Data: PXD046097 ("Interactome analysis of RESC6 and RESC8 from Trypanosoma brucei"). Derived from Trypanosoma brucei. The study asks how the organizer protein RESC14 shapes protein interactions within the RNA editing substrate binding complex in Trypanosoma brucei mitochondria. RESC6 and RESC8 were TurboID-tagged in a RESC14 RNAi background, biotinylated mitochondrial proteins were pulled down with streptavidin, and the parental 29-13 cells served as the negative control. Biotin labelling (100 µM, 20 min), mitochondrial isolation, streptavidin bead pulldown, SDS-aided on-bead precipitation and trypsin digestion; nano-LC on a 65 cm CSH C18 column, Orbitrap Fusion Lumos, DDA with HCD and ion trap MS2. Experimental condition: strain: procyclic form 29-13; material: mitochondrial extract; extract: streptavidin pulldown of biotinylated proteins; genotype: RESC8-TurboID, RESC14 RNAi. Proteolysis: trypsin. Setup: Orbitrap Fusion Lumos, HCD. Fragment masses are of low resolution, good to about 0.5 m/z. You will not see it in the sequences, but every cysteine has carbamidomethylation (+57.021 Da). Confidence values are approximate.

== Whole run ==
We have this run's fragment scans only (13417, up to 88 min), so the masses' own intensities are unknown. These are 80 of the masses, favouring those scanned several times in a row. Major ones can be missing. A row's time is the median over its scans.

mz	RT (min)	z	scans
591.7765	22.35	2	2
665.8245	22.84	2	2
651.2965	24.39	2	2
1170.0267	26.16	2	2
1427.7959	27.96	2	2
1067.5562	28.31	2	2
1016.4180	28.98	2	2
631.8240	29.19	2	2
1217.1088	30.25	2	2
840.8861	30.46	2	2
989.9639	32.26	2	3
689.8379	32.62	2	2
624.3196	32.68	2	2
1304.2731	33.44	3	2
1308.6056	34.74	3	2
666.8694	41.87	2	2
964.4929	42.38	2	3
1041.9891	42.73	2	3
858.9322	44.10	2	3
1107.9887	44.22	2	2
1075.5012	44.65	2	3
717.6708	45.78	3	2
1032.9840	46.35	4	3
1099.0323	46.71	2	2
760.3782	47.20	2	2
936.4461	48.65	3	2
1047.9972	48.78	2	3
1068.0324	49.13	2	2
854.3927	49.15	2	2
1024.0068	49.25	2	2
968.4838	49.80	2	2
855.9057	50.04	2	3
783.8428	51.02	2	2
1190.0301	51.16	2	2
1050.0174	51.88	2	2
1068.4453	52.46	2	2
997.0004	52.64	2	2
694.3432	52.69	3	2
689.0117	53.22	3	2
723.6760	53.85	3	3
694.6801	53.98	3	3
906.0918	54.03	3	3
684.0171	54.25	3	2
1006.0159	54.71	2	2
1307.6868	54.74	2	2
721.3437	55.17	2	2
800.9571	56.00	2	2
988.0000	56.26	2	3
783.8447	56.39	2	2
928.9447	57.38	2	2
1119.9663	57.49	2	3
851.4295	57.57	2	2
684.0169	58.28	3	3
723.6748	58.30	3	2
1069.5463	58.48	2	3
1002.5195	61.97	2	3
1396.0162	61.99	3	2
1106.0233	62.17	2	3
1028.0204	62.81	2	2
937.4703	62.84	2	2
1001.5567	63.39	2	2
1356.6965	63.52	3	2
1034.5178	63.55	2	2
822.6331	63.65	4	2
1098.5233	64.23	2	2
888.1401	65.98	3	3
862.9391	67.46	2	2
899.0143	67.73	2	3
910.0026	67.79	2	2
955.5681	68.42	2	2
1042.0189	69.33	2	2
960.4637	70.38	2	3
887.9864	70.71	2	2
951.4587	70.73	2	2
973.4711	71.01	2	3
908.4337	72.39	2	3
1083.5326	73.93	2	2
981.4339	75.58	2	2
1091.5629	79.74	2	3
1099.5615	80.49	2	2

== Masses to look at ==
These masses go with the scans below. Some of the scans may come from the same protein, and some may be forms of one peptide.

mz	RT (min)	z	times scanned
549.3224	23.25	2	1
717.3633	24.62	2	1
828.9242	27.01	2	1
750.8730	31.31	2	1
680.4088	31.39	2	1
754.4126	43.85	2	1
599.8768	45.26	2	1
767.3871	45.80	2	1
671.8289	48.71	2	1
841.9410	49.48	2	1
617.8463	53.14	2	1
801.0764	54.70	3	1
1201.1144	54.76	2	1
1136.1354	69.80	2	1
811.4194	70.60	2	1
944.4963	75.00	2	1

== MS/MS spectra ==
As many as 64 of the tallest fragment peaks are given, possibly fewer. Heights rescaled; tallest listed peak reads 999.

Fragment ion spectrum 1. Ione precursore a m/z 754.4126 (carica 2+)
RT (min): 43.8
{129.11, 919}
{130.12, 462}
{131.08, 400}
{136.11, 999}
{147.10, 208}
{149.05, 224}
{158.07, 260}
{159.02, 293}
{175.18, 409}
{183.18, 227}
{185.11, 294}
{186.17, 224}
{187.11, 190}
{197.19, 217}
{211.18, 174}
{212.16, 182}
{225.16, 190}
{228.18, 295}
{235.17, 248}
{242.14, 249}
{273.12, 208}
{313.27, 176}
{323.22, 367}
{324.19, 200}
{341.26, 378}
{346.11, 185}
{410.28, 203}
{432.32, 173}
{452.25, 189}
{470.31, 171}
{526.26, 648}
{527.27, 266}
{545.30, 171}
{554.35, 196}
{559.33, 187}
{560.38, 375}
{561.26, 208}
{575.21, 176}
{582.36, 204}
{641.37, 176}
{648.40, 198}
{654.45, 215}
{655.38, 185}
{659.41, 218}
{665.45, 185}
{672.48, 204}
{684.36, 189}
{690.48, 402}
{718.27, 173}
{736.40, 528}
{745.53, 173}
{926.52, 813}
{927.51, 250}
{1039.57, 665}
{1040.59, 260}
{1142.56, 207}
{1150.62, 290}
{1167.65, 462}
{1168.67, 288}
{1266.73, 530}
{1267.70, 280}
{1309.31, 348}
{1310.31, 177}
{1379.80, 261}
Rank 1: KLVQIGDIDYSTR [very strong, 99%]
Source protein: TRUD domain-containing protein (Tb11.02.3800, Q385G9)
Matched peaks: 175.18 = y1 | 526.26 = y4 | 641.37 = y5 | 926.52 = y8 | 1039.57 = y9 | 1167.65 = y10 | 1266.73 = y11 | 1379.80 = y12 | 690.48 = y12^2 | 242.14 = b2 | 341.26 = b3 | 582.36 = b5 | 158.07 = y1-NH3 | 1150.62 = y10-NH3 | 225.16 = b2-NH3 | 323.22 = b3-H2O | 313.27 = a3 | 736.40 = b7-H2O or y6-H2O | 745.53 = precursor-H2O^2 | 136.11 = immonium Y | 527.27 = y4 13C | 927.51 = y8 13C | 1040.59 = y9 13C | 1168.67 = y10 13C | 1267.70 = y11 13C

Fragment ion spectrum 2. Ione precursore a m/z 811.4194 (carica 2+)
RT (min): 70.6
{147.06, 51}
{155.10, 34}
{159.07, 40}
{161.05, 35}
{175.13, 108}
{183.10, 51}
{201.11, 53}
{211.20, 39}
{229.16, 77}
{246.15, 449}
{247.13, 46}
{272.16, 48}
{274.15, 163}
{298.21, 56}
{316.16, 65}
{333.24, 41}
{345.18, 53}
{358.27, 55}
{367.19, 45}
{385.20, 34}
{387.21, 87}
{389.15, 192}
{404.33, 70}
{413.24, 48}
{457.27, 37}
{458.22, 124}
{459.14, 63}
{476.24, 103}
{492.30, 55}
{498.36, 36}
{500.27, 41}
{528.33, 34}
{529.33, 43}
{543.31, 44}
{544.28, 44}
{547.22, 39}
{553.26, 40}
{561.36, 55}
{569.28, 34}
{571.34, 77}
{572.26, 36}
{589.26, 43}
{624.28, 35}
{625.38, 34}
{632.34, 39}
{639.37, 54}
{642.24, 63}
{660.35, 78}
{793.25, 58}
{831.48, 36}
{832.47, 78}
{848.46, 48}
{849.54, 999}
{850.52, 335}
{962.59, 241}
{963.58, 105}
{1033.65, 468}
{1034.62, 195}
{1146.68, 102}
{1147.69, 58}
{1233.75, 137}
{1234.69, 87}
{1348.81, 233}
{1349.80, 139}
Rank 1: CLDSLAIPLFTSER [very strong, 99%]
Source protein: REH2 DRSM domain-containing protein (Tb11.0320, Q4FKH6)
Matched peaks: 175.13 = y1 | 492.30 = y4 | 639.37 = y5 | 849.54 = y7 | 962.59 = y8 | 1033.65 = y9 | 1146.68 = y10 | 1233.75 = y11 | 1348.81 = y12 | 274.15 = b2 | 389.15 = b3 | 476.24 = b4 | 589.26 = b5 | 660.35 = b6 | 831.48 = y7-H2O | 832.47 = y7-NH3 | 458.22 = b4-H2O | 571.34 = b5-H2O | 246.15 = a2 | 561.36 = a5 | 632.34 = a6 | 850.52 = y7 13C | 963.58 = y8 13C | 1034.62 = y9 13C | 1147.69 = y10 13C | 1234.69 = y11 13C | 1349.80 = y12 13C

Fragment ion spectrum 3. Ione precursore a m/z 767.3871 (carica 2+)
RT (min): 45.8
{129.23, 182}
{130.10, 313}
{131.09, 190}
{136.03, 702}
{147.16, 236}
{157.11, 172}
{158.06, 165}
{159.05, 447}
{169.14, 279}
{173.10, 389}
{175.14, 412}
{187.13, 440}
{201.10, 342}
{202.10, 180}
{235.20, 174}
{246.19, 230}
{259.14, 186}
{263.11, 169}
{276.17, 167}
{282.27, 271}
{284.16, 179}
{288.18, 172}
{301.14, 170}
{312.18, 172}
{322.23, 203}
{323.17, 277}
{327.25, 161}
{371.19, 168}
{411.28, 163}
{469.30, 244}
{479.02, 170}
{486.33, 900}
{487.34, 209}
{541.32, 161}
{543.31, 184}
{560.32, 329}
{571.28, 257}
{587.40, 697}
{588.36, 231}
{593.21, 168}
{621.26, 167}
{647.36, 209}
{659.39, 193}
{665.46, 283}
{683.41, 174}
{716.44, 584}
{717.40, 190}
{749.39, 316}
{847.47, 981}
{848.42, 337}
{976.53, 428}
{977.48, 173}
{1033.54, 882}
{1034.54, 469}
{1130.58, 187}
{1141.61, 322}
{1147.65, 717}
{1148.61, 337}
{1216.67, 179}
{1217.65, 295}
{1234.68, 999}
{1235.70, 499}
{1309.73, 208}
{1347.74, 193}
Rank 1: VSLSNGEMETPLTR [very strong, 99%]
Source protein: Uncharacterized protein (Tb09.160.0470, Q38FZ3)
Matched peaks: 175.14 = y1 | 276.17 = y2 | 486.33 = y4 | 587.40 = y5 | 716.44 = y6 | 847.47 = y7 | 976.53 = y8 | 1033.54 = y9 | 1147.65 = y10 | 1234.68 = y11 | 1347.74 = y12 | 187.13 = b2 | 157.11 = y1-H2O | 259.14 = y2-NH3 | 371.19 = y3-H2O | 469.30 = y4-NH3 | 1130.58 = y10-NH3 | 1216.67 = y11-H2O | 1217.65 = y11-NH3 | 169.14 = b2-H2O | 282.27 = b3-H2O | 541.32 = b6-NH3 | 159.05 = a2 | 659.39 = a7 | 487.34 = y4 13C | 588.36 = y5 13C | 717.40 = y6 13C | 848.42 = y7 13C | 977.48 = y8 13C | 1034.54 = y9 13C | 1148.61 = y10 13C | 1235.70 = y11 13C

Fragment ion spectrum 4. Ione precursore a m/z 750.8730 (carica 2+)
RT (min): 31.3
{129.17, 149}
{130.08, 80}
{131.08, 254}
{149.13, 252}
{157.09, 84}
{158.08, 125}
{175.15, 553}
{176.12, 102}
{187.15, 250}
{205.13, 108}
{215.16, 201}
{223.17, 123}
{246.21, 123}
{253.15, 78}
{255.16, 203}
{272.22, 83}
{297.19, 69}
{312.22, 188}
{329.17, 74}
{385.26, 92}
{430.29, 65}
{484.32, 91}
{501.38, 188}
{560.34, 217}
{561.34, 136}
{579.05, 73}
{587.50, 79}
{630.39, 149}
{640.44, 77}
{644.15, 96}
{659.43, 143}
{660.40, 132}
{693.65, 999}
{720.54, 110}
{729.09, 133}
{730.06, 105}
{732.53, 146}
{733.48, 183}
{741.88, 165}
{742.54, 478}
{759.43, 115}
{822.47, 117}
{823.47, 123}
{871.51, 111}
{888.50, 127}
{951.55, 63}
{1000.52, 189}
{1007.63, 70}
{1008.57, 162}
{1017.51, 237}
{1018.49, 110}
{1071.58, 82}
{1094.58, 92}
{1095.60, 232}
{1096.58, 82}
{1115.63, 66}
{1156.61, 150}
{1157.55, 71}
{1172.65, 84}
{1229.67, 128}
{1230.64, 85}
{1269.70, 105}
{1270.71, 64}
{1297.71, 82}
Rank 1: DVLREEEEATGPR [very strong, 99%]
Source protein: Microtubule-associated protein 2 (Tb10.v4.0052, Q4FKN8)
Matched peaks: 175.15 = y1 | 272.22 = y2 | 329.17 = y3 | 430.29 = y4 | 501.38 = y5 | 630.39 = y6 | 759.43 = y7 | 888.50 = y8 | 1017.51 = y9 | 587.50 = y10^2 | 644.15 = y11^2 | 693.65 = y12^2 | 215.16 = b2 | 484.32 = b4 | 871.51 = b7 | 1000.52 = b8 | 1071.58 = b9 | 1172.65 = b10 | 1229.67 = b11 | 157.09 = y1-H2O | 255.16 = y2-NH3 | 312.22 = y3-NH3 | 1156.61 = y10-NH3 | 1269.70 = y11-NH3 | 187.15 = a2 | 741.88 = precursor-H2O^2 | 1018.49 = y9 13C | 1157.55 = y10-NH3 13C | 1230.64 = b11 13C | 1270.71 = y11-NH3 13C

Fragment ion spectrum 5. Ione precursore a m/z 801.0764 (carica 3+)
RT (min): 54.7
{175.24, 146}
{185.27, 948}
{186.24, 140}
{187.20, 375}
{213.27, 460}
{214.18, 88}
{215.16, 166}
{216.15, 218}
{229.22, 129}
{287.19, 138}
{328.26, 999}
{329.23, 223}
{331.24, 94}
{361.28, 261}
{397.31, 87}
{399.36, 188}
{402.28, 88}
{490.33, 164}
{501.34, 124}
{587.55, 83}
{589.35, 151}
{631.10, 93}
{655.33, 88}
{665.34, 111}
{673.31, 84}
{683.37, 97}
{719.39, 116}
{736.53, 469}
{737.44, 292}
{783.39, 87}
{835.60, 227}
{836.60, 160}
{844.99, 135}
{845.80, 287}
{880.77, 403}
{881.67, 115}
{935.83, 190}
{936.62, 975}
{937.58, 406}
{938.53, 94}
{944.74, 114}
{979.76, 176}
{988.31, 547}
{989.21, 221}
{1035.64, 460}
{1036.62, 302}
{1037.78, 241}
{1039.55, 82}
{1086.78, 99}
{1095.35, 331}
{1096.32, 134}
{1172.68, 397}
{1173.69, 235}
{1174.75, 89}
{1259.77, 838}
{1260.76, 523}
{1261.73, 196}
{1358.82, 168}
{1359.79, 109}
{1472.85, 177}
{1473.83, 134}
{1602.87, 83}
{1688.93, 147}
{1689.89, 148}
Rank 1: VLDVSQASENVSHVTVFVEGER [very strong, 99%]
Source protein: RNA editing complex protein MP63 (Tb10.6k15.2310, Q38AE3)
Matched peaks: 175.24 = y1 | 361.28 = y3 | 490.33 = y4 | 589.35 = y5 | 736.53 = y6 | 835.60 = y7 | 936.62 = y8 | 1035.64 = y9 | 1172.68 = y10 | 1259.77 = y11 | 1358.82 = y12 | 1472.85 = y13 | 1688.93 = y15 | 844.99 = y15^2 | 880.77 = y16^2 | 944.74 = y17^2 | 988.31 = y18^2 | 1095.35 = y20^2 | 213.27 = b2 | 328.26 = b3 | 287.19 = y2-NH3 | 719.39 = y6-NH3 | 185.27 = a2 | 399.36 = a4 | 737.44 = y6 13C | 937.58 = y8 13C | 1036.62 = y9 13C | 1173.69 = y10 13C | 1260.76 = y11 13C | 1359.79 = y12 13C | 1473.83 = y13 13C | 1689.89 = y15 13C

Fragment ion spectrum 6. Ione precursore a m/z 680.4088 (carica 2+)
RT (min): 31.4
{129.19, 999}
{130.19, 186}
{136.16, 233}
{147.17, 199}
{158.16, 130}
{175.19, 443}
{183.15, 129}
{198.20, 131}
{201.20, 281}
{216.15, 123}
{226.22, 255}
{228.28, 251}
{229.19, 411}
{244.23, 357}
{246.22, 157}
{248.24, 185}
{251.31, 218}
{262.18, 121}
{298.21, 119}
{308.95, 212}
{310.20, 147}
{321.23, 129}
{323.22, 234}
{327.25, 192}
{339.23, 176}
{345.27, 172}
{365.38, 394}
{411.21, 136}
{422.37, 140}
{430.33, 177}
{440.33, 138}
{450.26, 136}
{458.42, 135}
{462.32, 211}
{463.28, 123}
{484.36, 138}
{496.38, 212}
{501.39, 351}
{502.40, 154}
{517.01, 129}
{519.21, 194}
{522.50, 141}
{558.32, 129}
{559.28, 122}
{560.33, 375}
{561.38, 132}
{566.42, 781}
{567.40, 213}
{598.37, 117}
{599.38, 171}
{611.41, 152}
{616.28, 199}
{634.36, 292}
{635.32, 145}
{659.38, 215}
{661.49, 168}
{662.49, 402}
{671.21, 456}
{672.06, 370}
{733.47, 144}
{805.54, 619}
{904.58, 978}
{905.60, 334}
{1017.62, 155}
Rank 1: EVVKPLQPPQPK [very strong, 99%]
Source protein: RNA editing complex protein MP63 (Tb10.6k15.2310, Q38AE3)
Matched peaks: 147.17 = y1 | 244.23 = y2 | 566.42 = y5 | 904.58 = y8 | 517.01 = y9^2 | 229.19 = b2 | 129.19 = y1-H2O | 226.22 = y2-H2O | 201.20 = a2 | 671.21 = precursor-H2O^2 | 567.40 = y5 13C | 905.60 = y8 13C

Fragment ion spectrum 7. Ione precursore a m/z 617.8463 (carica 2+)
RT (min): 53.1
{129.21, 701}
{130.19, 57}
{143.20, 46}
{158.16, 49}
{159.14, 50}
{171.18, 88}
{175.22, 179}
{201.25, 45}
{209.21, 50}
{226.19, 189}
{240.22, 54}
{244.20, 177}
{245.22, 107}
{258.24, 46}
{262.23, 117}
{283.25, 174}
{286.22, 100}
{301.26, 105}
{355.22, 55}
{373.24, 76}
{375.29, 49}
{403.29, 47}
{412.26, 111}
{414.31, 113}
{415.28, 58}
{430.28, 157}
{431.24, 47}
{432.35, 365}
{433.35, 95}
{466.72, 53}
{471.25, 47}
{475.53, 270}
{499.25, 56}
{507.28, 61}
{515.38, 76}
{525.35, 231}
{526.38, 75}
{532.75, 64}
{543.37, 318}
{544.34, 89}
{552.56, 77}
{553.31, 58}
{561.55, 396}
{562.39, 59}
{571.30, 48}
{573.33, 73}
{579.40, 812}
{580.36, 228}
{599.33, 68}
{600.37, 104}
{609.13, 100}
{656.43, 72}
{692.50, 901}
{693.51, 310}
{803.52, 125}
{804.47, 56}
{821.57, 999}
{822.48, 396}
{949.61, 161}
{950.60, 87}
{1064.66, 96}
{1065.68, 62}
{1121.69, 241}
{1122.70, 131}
Rank 1: RFKELEGISR [strong, 90%]
Source protein: Uncharacterized protein (Tb09.211.4390, Q38D72)
Matched peaks: 175.22 = y1 | 262.23 = y2 | 375.29 = y3 | 158.16 = y1-NH3 | 244.20 = y2-H2O | 286.22 = b2-H2O | 543.37 = b4-H2O | 129.21 = a1 | 414.31 = b3-H2O or y4-H2O | 432.35 = y4 or b3 | 561.55 = y5 or b4 | 803.52 = y7 or b6 | 609.13 = precursor-H2O^2

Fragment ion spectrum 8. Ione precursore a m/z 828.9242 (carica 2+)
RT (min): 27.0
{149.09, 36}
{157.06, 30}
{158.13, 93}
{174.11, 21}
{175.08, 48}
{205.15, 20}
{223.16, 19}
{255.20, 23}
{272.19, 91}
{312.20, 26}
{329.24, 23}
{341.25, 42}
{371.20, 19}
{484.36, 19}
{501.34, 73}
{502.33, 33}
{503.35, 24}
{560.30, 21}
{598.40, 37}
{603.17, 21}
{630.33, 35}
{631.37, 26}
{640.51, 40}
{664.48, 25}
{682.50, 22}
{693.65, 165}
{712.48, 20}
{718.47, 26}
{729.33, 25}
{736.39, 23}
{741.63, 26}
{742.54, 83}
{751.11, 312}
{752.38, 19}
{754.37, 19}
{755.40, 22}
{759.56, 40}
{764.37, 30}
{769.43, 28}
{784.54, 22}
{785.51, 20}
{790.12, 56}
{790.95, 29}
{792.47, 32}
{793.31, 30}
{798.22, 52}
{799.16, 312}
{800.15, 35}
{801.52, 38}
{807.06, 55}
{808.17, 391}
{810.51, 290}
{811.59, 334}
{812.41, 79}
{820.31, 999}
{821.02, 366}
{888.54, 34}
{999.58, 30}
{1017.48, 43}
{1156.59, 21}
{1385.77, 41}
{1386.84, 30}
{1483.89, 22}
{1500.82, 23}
Relative to scan 4, the neutral mass is about 156.10 Da heavier. Shared peaks include that scan's y1, y3, y5, y6, y7, y8 and y9. Moved by the same mass: scan 4's b2 to 371.20 (b3 here), b4 to 640.51 (b5 here).
Rank 1: RDVLREEEEATGPR [very strong, 99%]
Source protein: Microtubule-associated protein 2 (Tb10.v4.0052, Q4FKN8)
Matched peaks: 175.08 = y1 | 329.24 = y3 | 501.34 = y5 | 630.33 = y6 | 759.56 = y7 | 888.54 = y8 | 1017.48 = y9 | 1500.82 = y13 | 751.11 = y13^2 | 371.20 = b3 | 640.51 = b5 | 769.43 = b6 | 158.13 = y1-NH3 | 312.20 = y3-NH3 | 752.38 = b6-NH3 | 272.19 = b2 or y2 | 693.65 = y12^2 or b12^2 | 820.31 = precursor-H2O^2 | 502.33 = y5 13C

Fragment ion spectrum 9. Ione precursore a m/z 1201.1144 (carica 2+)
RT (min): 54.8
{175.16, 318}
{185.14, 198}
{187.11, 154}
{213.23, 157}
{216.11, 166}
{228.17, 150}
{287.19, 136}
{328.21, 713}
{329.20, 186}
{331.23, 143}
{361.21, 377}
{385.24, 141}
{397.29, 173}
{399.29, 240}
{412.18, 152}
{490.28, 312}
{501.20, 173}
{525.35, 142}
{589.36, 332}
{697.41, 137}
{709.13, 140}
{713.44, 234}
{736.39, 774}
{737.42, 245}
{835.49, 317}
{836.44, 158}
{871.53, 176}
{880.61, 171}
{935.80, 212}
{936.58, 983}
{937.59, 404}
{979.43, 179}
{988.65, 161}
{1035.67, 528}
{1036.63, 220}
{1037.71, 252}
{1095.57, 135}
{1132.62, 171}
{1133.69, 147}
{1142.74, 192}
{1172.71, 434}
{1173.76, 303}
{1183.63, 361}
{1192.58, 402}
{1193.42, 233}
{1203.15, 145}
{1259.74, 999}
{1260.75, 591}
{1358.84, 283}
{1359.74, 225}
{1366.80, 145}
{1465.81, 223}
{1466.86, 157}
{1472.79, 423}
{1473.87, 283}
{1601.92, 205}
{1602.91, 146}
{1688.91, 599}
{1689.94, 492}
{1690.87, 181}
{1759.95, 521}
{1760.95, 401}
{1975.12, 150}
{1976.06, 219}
Same neutral mass as scan 5, in a different charge state and at about the same time. Recurring here: that scan's y8, y9, y10, y11, y12, y13, y15 and y16^2.
Rank 1: VLDVSQASENVSHVTVFVEGER [very strong, 99%]
Source protein: RNA editing complex protein MP63 (Tb10.6k15.2310, Q38AE3)
Matched peaks: 175.16 = y1 | 361.21 = y3 | 490.28 = y4 | 589.36 = y5 | 736.39 = y6 | 835.49 = y7 | 936.58 = y8 | 1035.67 = y9 | 1172.71 = y10 | 1259.74 = y11 | 1358.84 = y12 | 1472.79 = y13 | 1601.92 = y14 | 1688.91 = y15 | 1759.95 = y16 | 880.61 = y16^2 | 1975.12 = y18 | 1037.71 = y19^2 | 213.23 = b2 | 328.21 = b3 | 713.44 = b7 | 1366.80 = b13 | 1465.81 = b14 | 287.19 = y2-NH3 | 871.53 = y16-H2O^2 | 185.14 = a2 | 399.29 = a4 | 1142.74 = b11 or y21-H2O^2 | 1192.58 = precursor-H2O^2 | 737.42 = y6 13C | 836.44 = y7 13C | 937.59 = y8 13C | 1036.63 = y9 13C | 1173.76 = y10 13C | 1260.75 = y11 13C | 1359.74 = y12 13C | 1466.86 = b14 13C | 1473.87 = y13 13C | 1602.91 = y14 13C | 1689.94 = y15 13C | 1760.95 = y16 13C | 1976.06 = y18 13C

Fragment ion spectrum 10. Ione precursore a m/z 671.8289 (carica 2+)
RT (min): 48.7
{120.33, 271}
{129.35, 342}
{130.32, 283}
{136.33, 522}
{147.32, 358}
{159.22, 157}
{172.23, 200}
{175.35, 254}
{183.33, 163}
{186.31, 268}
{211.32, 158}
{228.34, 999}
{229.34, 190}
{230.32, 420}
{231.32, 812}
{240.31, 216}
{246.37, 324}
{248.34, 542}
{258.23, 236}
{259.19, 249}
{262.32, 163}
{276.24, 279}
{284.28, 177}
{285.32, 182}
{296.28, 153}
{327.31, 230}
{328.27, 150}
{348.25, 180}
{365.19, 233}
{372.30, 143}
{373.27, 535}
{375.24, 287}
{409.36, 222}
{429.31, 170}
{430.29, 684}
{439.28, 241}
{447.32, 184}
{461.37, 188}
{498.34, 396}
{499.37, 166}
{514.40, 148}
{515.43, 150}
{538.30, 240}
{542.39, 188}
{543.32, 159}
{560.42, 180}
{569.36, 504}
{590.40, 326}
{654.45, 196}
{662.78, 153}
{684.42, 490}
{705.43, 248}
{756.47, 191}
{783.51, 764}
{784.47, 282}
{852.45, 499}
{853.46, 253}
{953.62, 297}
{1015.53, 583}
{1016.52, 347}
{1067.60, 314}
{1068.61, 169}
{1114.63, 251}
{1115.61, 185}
Rank 1: QFNGIVDCYVK [very strong, 99%]
Source protein: ADP/ATP translocase (Tb10.61.1810, Q388C4)
Matched peaks: 147.32 = y1 | 246.37 = y2 | 409.36 = y3 | 569.36 = y4 | 684.42 = y5 | 783.51 = y6 | 953.62 = y8 | 1067.60 = y9 | 276.24 = b2 | 447.32 = b4 | 560.42 = b5 | 228.34 = y2-H2O | 258.23 = b2-H2O | 259.19 = b2-NH3 | 372.30 = b3-H2O | 373.27 = b3-NH3 | 429.31 = b4-H2O | 430.29 = b4-NH3 | 542.39 = b5-H2O | 756.47 = b7-H2O | 248.34 = a2 | 120.33 = immonium F | 136.33 = immonium Y | 784.47 = y6 13C | 1068.61 = y9 13C

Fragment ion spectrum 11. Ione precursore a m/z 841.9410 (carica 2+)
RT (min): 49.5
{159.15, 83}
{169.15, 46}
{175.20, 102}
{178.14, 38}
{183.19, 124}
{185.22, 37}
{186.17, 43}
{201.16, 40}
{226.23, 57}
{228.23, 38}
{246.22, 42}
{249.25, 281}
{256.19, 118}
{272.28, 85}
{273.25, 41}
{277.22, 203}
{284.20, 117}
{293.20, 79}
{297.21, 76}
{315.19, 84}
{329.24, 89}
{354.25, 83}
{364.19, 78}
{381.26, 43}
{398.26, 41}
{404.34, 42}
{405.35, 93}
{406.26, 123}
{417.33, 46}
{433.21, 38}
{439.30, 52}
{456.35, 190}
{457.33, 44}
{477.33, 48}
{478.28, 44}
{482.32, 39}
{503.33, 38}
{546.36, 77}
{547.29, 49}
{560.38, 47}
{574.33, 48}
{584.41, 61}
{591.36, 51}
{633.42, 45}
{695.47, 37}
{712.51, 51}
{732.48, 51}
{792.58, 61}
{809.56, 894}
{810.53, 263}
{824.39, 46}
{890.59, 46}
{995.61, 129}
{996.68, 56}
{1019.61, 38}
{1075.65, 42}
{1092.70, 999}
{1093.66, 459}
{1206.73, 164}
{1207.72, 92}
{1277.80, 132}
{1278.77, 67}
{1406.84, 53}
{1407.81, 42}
Rank 1: LYEANPWPQQPLAR [very strong, 99%]
Source protein: Uncharacterized protein (Tb09.160.0470, Q38FZ3)
Matched peaks: 175.20 = y1 | 246.22 = y2 | 456.35 = y4 | 584.41 = y5 | 712.51 = y6 | 809.56 = y7 | 405.35 = y7^2 | 995.61 = y8 | 1092.70 = y9 | 1206.73 = y10 | 1277.80 = y11 | 1406.84 = y12 | 277.22 = b2 | 406.26 = b3 | 477.33 = b4 | 591.36 = b5 | 228.23 = y2-H2O | 439.30 = y4-NH3 | 695.47 = y6-NH3 | 792.58 = y7-NH3 | 1075.65 = y9-NH3 | 574.33 = b5-NH3 | 249.25 = a2 | 159.15 = immonium W | 457.33 = y4 13C | 810.53 = y7 13C | 996.68 = y8 13C | 1093.66 = y9 13C | 1207.72 = y10 13C | 1278.77 = y11 13C | 1407.81 = y12 13C

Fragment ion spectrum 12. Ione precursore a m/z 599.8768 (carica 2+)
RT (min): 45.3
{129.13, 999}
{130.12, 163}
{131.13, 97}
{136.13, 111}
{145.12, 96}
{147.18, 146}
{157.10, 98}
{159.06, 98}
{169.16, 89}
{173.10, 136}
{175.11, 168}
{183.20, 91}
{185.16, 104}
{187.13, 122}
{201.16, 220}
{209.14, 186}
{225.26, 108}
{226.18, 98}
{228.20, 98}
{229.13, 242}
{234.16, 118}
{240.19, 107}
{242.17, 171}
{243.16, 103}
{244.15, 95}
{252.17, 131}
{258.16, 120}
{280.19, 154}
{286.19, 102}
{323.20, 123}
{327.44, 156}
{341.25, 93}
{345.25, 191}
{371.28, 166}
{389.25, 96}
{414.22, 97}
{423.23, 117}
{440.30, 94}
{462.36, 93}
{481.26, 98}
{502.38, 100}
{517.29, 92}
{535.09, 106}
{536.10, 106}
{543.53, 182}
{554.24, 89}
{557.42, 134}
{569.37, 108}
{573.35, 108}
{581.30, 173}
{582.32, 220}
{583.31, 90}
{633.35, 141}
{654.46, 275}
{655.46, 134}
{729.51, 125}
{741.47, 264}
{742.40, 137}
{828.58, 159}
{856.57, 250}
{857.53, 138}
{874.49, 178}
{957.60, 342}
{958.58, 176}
Rank 1: LKEVVQLLEK [very strong, 99%]
Source protein: Uncharacterized protein (Tb09.211.3700, Q38DD9)
Matched peaks: 147.18 = y1 | 389.25 = y3 | 502.38 = y4 | 729.51 = y6 | 828.58 = y7 | 957.60 = y8 | 543.53 = y9^2 | 242.17 = b2 | 371.28 = b3 | 569.37 = b5 | 129.13 = y1-H2O | 258.16 = y2-H2O | 225.26 = b2-NH3 | 958.58 = y8 13C

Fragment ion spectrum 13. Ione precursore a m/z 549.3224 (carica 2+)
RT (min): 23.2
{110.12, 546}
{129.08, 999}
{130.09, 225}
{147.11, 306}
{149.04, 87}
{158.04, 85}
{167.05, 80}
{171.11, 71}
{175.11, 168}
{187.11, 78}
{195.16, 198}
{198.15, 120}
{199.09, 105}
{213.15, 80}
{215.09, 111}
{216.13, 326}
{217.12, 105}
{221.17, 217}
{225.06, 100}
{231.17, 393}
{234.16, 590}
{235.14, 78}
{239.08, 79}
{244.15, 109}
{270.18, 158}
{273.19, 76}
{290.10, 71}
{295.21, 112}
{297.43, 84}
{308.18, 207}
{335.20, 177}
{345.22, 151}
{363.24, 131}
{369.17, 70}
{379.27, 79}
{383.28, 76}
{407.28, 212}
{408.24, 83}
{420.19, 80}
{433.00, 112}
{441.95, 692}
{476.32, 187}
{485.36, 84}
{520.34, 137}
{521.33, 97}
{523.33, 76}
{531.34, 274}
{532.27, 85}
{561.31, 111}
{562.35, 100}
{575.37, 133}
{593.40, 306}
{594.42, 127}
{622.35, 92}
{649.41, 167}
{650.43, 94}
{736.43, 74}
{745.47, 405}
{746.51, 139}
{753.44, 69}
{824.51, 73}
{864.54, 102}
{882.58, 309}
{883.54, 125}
Rank 1: SKHGIVLESK [very strong, 99%]
Source protein: RNA editing complex protein MP63 (Tb10.6k15.2310, Q38AE3)
Matched peaks: 147.11 = y1 | 234.16 = y2 | 363.24 = y3 | 476.32 = y4 | 575.37 = y5 | 745.47 = y7 | 882.58 = y8 | 441.95 = y8^2 | 216.13 = b2 | 523.33 = b5 | 622.35 = b6 | 864.54 = b8 | 129.08 = y1-H2O | 198.15 = b2-H2O | 335.20 = b3-H2O | 433.00 = b8^2 or y8-H2O^2 | 110.12 = immonium H | 746.51 = y7 13C | 883.54 = y8 13C

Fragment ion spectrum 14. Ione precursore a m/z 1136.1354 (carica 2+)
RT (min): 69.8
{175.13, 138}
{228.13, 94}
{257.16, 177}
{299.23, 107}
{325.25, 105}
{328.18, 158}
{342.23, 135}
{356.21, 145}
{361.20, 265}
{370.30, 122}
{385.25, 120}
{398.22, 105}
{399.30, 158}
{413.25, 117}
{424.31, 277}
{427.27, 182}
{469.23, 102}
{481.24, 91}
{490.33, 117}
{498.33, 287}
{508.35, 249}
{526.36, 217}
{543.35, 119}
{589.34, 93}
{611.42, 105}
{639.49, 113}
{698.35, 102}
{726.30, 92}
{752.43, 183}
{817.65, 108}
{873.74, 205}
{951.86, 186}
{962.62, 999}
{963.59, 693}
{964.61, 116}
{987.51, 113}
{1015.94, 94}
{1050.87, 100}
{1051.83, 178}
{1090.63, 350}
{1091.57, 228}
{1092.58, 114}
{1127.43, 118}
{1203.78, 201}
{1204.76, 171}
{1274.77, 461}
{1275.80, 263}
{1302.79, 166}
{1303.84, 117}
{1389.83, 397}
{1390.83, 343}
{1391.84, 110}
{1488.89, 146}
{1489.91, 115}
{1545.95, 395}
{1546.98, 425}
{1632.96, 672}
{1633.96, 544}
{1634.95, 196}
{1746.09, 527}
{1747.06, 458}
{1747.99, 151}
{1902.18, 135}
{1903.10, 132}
Rank 1: GIAGAGVLSGVDALKPIYVEWR [very strong, 99%]
Source protein: ADP/ATP translocase (Tb10.61.1810, Q388C4)
Matched peaks: 175.13 = y1 | 361.20 = y2 | 490.33 = y3 | 589.34 = y4 | 752.43 = y5 | 962.62 = y7 | 1090.63 = y8 | 1203.78 = y9 | 1274.77 = y10 | 1389.83 = y11 | 1488.89 = y12 | 1545.95 = y13 | 1632.96 = y14 | 1746.09 = y15 | 873.74 = y15^2 | 1902.18 = y17 | 951.86 = y17^2 | 1015.94 = y19^2 | 299.23 = b4 | 370.30 = b5 | 427.27 = b6 | 526.36 = b7 | 639.49 = b8 | 508.35 = b7-H2O | 342.23 = a5 | 399.30 = a6 | 498.33 = a7 | 611.42 = a8 | 1127.43 = precursor-H2O^2 | 963.59 = y7 13C | 1091.57 = y8 13C | 1204.76 = y9 13C | 1275.80 = y10 13C | 1390.83 = y11 13C | 1489.91 = y12 13C | 1546.98 = y13 13C | 1633.96 = y14 13C | 1747.06 = y15 13C | 1903.10 = y17 13C

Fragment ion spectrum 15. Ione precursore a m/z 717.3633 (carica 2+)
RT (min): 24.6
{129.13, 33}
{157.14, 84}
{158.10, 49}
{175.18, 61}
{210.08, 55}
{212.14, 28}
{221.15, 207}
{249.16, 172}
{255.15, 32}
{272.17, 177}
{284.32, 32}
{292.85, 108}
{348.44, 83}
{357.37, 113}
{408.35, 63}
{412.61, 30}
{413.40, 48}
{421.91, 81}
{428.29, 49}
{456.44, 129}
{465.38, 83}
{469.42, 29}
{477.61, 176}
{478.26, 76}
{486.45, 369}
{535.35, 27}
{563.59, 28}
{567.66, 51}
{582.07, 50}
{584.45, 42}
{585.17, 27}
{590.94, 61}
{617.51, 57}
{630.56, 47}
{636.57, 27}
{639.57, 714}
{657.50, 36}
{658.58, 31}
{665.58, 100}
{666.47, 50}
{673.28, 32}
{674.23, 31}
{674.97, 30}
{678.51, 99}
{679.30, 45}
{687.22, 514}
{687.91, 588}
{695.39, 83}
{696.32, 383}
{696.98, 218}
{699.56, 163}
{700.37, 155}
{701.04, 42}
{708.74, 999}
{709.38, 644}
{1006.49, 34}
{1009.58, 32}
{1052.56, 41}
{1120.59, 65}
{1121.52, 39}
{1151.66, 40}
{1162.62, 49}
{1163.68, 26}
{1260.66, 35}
Rank 1: TFVDEEERRPR [very strong, 99%]
Source protein: RNA editing complex protein MP63 (Tb10.6k15.2310, Q38AE3)
Matched peaks: 175.18 = y1 | 272.17 = y2 | 428.29 = y3 | 584.45 = y4 | 357.37 = y5^2 | 421.91 = y6^2 | 486.45 = y7^2 | 249.16 = b2 | 1006.49 = b8 | 1162.62 = b9 | 157.14 = y1-H2O | 255.15 = y2-NH3 | 695.39 = y5-H2O | 696.32 = y5-NH3 | 221.15 = a2 | 348.44 = b3 or y5-H2O^2 | 708.74 = precursor-H2O^2 | 1163.68 = b9 13C

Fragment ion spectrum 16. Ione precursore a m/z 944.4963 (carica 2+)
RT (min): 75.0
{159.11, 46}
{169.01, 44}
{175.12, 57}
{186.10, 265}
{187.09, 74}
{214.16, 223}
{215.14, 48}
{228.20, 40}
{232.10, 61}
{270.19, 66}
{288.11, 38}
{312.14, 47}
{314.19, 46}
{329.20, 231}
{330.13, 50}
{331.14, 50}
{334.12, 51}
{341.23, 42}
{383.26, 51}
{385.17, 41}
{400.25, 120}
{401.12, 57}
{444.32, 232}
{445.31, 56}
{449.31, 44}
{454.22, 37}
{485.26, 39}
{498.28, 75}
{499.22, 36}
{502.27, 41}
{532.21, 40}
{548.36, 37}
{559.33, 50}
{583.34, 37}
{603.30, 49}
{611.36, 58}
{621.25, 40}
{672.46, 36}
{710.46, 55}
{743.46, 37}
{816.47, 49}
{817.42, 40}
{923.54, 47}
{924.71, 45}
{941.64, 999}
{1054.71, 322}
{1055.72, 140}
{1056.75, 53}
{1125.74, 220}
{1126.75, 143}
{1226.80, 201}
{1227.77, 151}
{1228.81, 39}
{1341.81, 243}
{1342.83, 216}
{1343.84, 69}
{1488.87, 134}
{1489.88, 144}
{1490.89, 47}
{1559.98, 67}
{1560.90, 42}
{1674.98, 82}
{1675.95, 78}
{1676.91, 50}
Rank 1: NVDAFDTALPTALDLVGR [very strong, 99%]
Source protein: Uncharacterized protein (Tb11.01.8150, Q381E0)
Matched peaks: 175.12 = y1 | 232.10 = y2 | 444.32 = y4 | 559.33 = y5 | 672.46 = y6 | 743.46 = y7 | 941.64 = y9 | 1054.71 = y10 | 1125.74 = y11 | 1226.80 = y12 | 1341.81 = y13 | 1488.87 = y14 | 1559.98 = y15 | 1674.98 = y16 | 214.16 = b2 | 329.20 = b3 | 400.25 = b4 | 314.19 = y3-NH3 | 923.54 = y9-H2O | 312.14 = b3-NH3 | 383.26 = b4-NH3 | 816.47 = b8-H2O | 186.10 = a2 | 445.31 = y4 13C | 1055.72 = y10 13C | 1126.75 = y11 13C | 1227.77 = y12 13C | 1342.83 = y13 13C | 1489.88 = y14 13C | 1560.90 = y15 13C | 1675.95 = y16 13C

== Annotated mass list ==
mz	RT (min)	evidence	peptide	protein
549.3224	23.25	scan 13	SKHGIVLESK	RNA editing complex protein MP63 (Q38AE3)
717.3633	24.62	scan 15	TFVDEEERRPR	RNA editing complex protein MP63 (Q38AE3)
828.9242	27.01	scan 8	RDVLREEEEATGPR	Microtubule-associated protein 2 (Q4FKN8)
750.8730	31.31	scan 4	DVLREEEEATGPR	Microtubule-associated protein 2 (Q4FKN8)
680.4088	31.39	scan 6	EVVKPLQPPQPK	RNA editing complex protein MP63 (Q38AE3)
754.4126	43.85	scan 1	KLVQIGDIDYSTR	TRUD domain-containing protein (Q385G9)
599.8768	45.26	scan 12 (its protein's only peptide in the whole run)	LKEVVQLLEK	Uncharacterized protein (Q38DD9) (rests on one peptide)
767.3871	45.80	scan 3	VSLSNGEMETPLTR	Uncharacterized protein (Q38FZ3)
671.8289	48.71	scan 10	QFNGIVDCYVK	ADP/ATP translocase (Q388C4)
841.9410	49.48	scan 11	LYEANPWPQQPLAR	Uncharacterized protein (Q38FZ3)
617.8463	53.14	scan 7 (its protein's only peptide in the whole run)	RFKELEGISR	Uncharacterized protein (Q38D72) (rests on one peptide)
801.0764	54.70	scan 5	VLDVSQASENVSHVTVFVEGER	RNA editing complex protein MP63 (Q38AE3)
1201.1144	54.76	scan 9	VLDVSQASENVSHVTVFVEGER	RNA editing complex protein MP63 (Q38AE3)
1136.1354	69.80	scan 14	GIAGAGVLSGVDALKPIYVEWR	ADP/ATP translocase (Q388C4)
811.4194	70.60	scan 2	CLDSLAIPLFTSER	REH2 DRSM domain-containing protein (Q4FKH6)
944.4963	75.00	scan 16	NVDAFDTALPTALDLVGR	Uncharacterized protein (Q381E0)

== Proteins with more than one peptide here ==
- Scans 3 and 11: 2 peptides of Uncharacterized protein (Tb09.160.0470, Q38FZ3). These scans cover residues 56-69 and 479-492 of its 734 residues.
- Scans 4 and 8: 2 peptides of Microtubule-associated protein 2 (Tb10.v4.0052, Q4FKN8). These scans cover residues 2627-2640 of its 4880 residues.
- Scans 5, 6, 9, 13 and 15: 4 peptides of RNA editing complex protein MP63 (Tb10.6k15.2310, Q38AE3). These scans cover residues 118-128, 260-271, 429-438 and 499-520 of its 587 residues.
- Scans 10 and 14: 2 peptides of ADP/ATP translocase (Tb10.61.1810, Q388C4). These scans cover residues 161-171 and 283-304 of its 307 residues.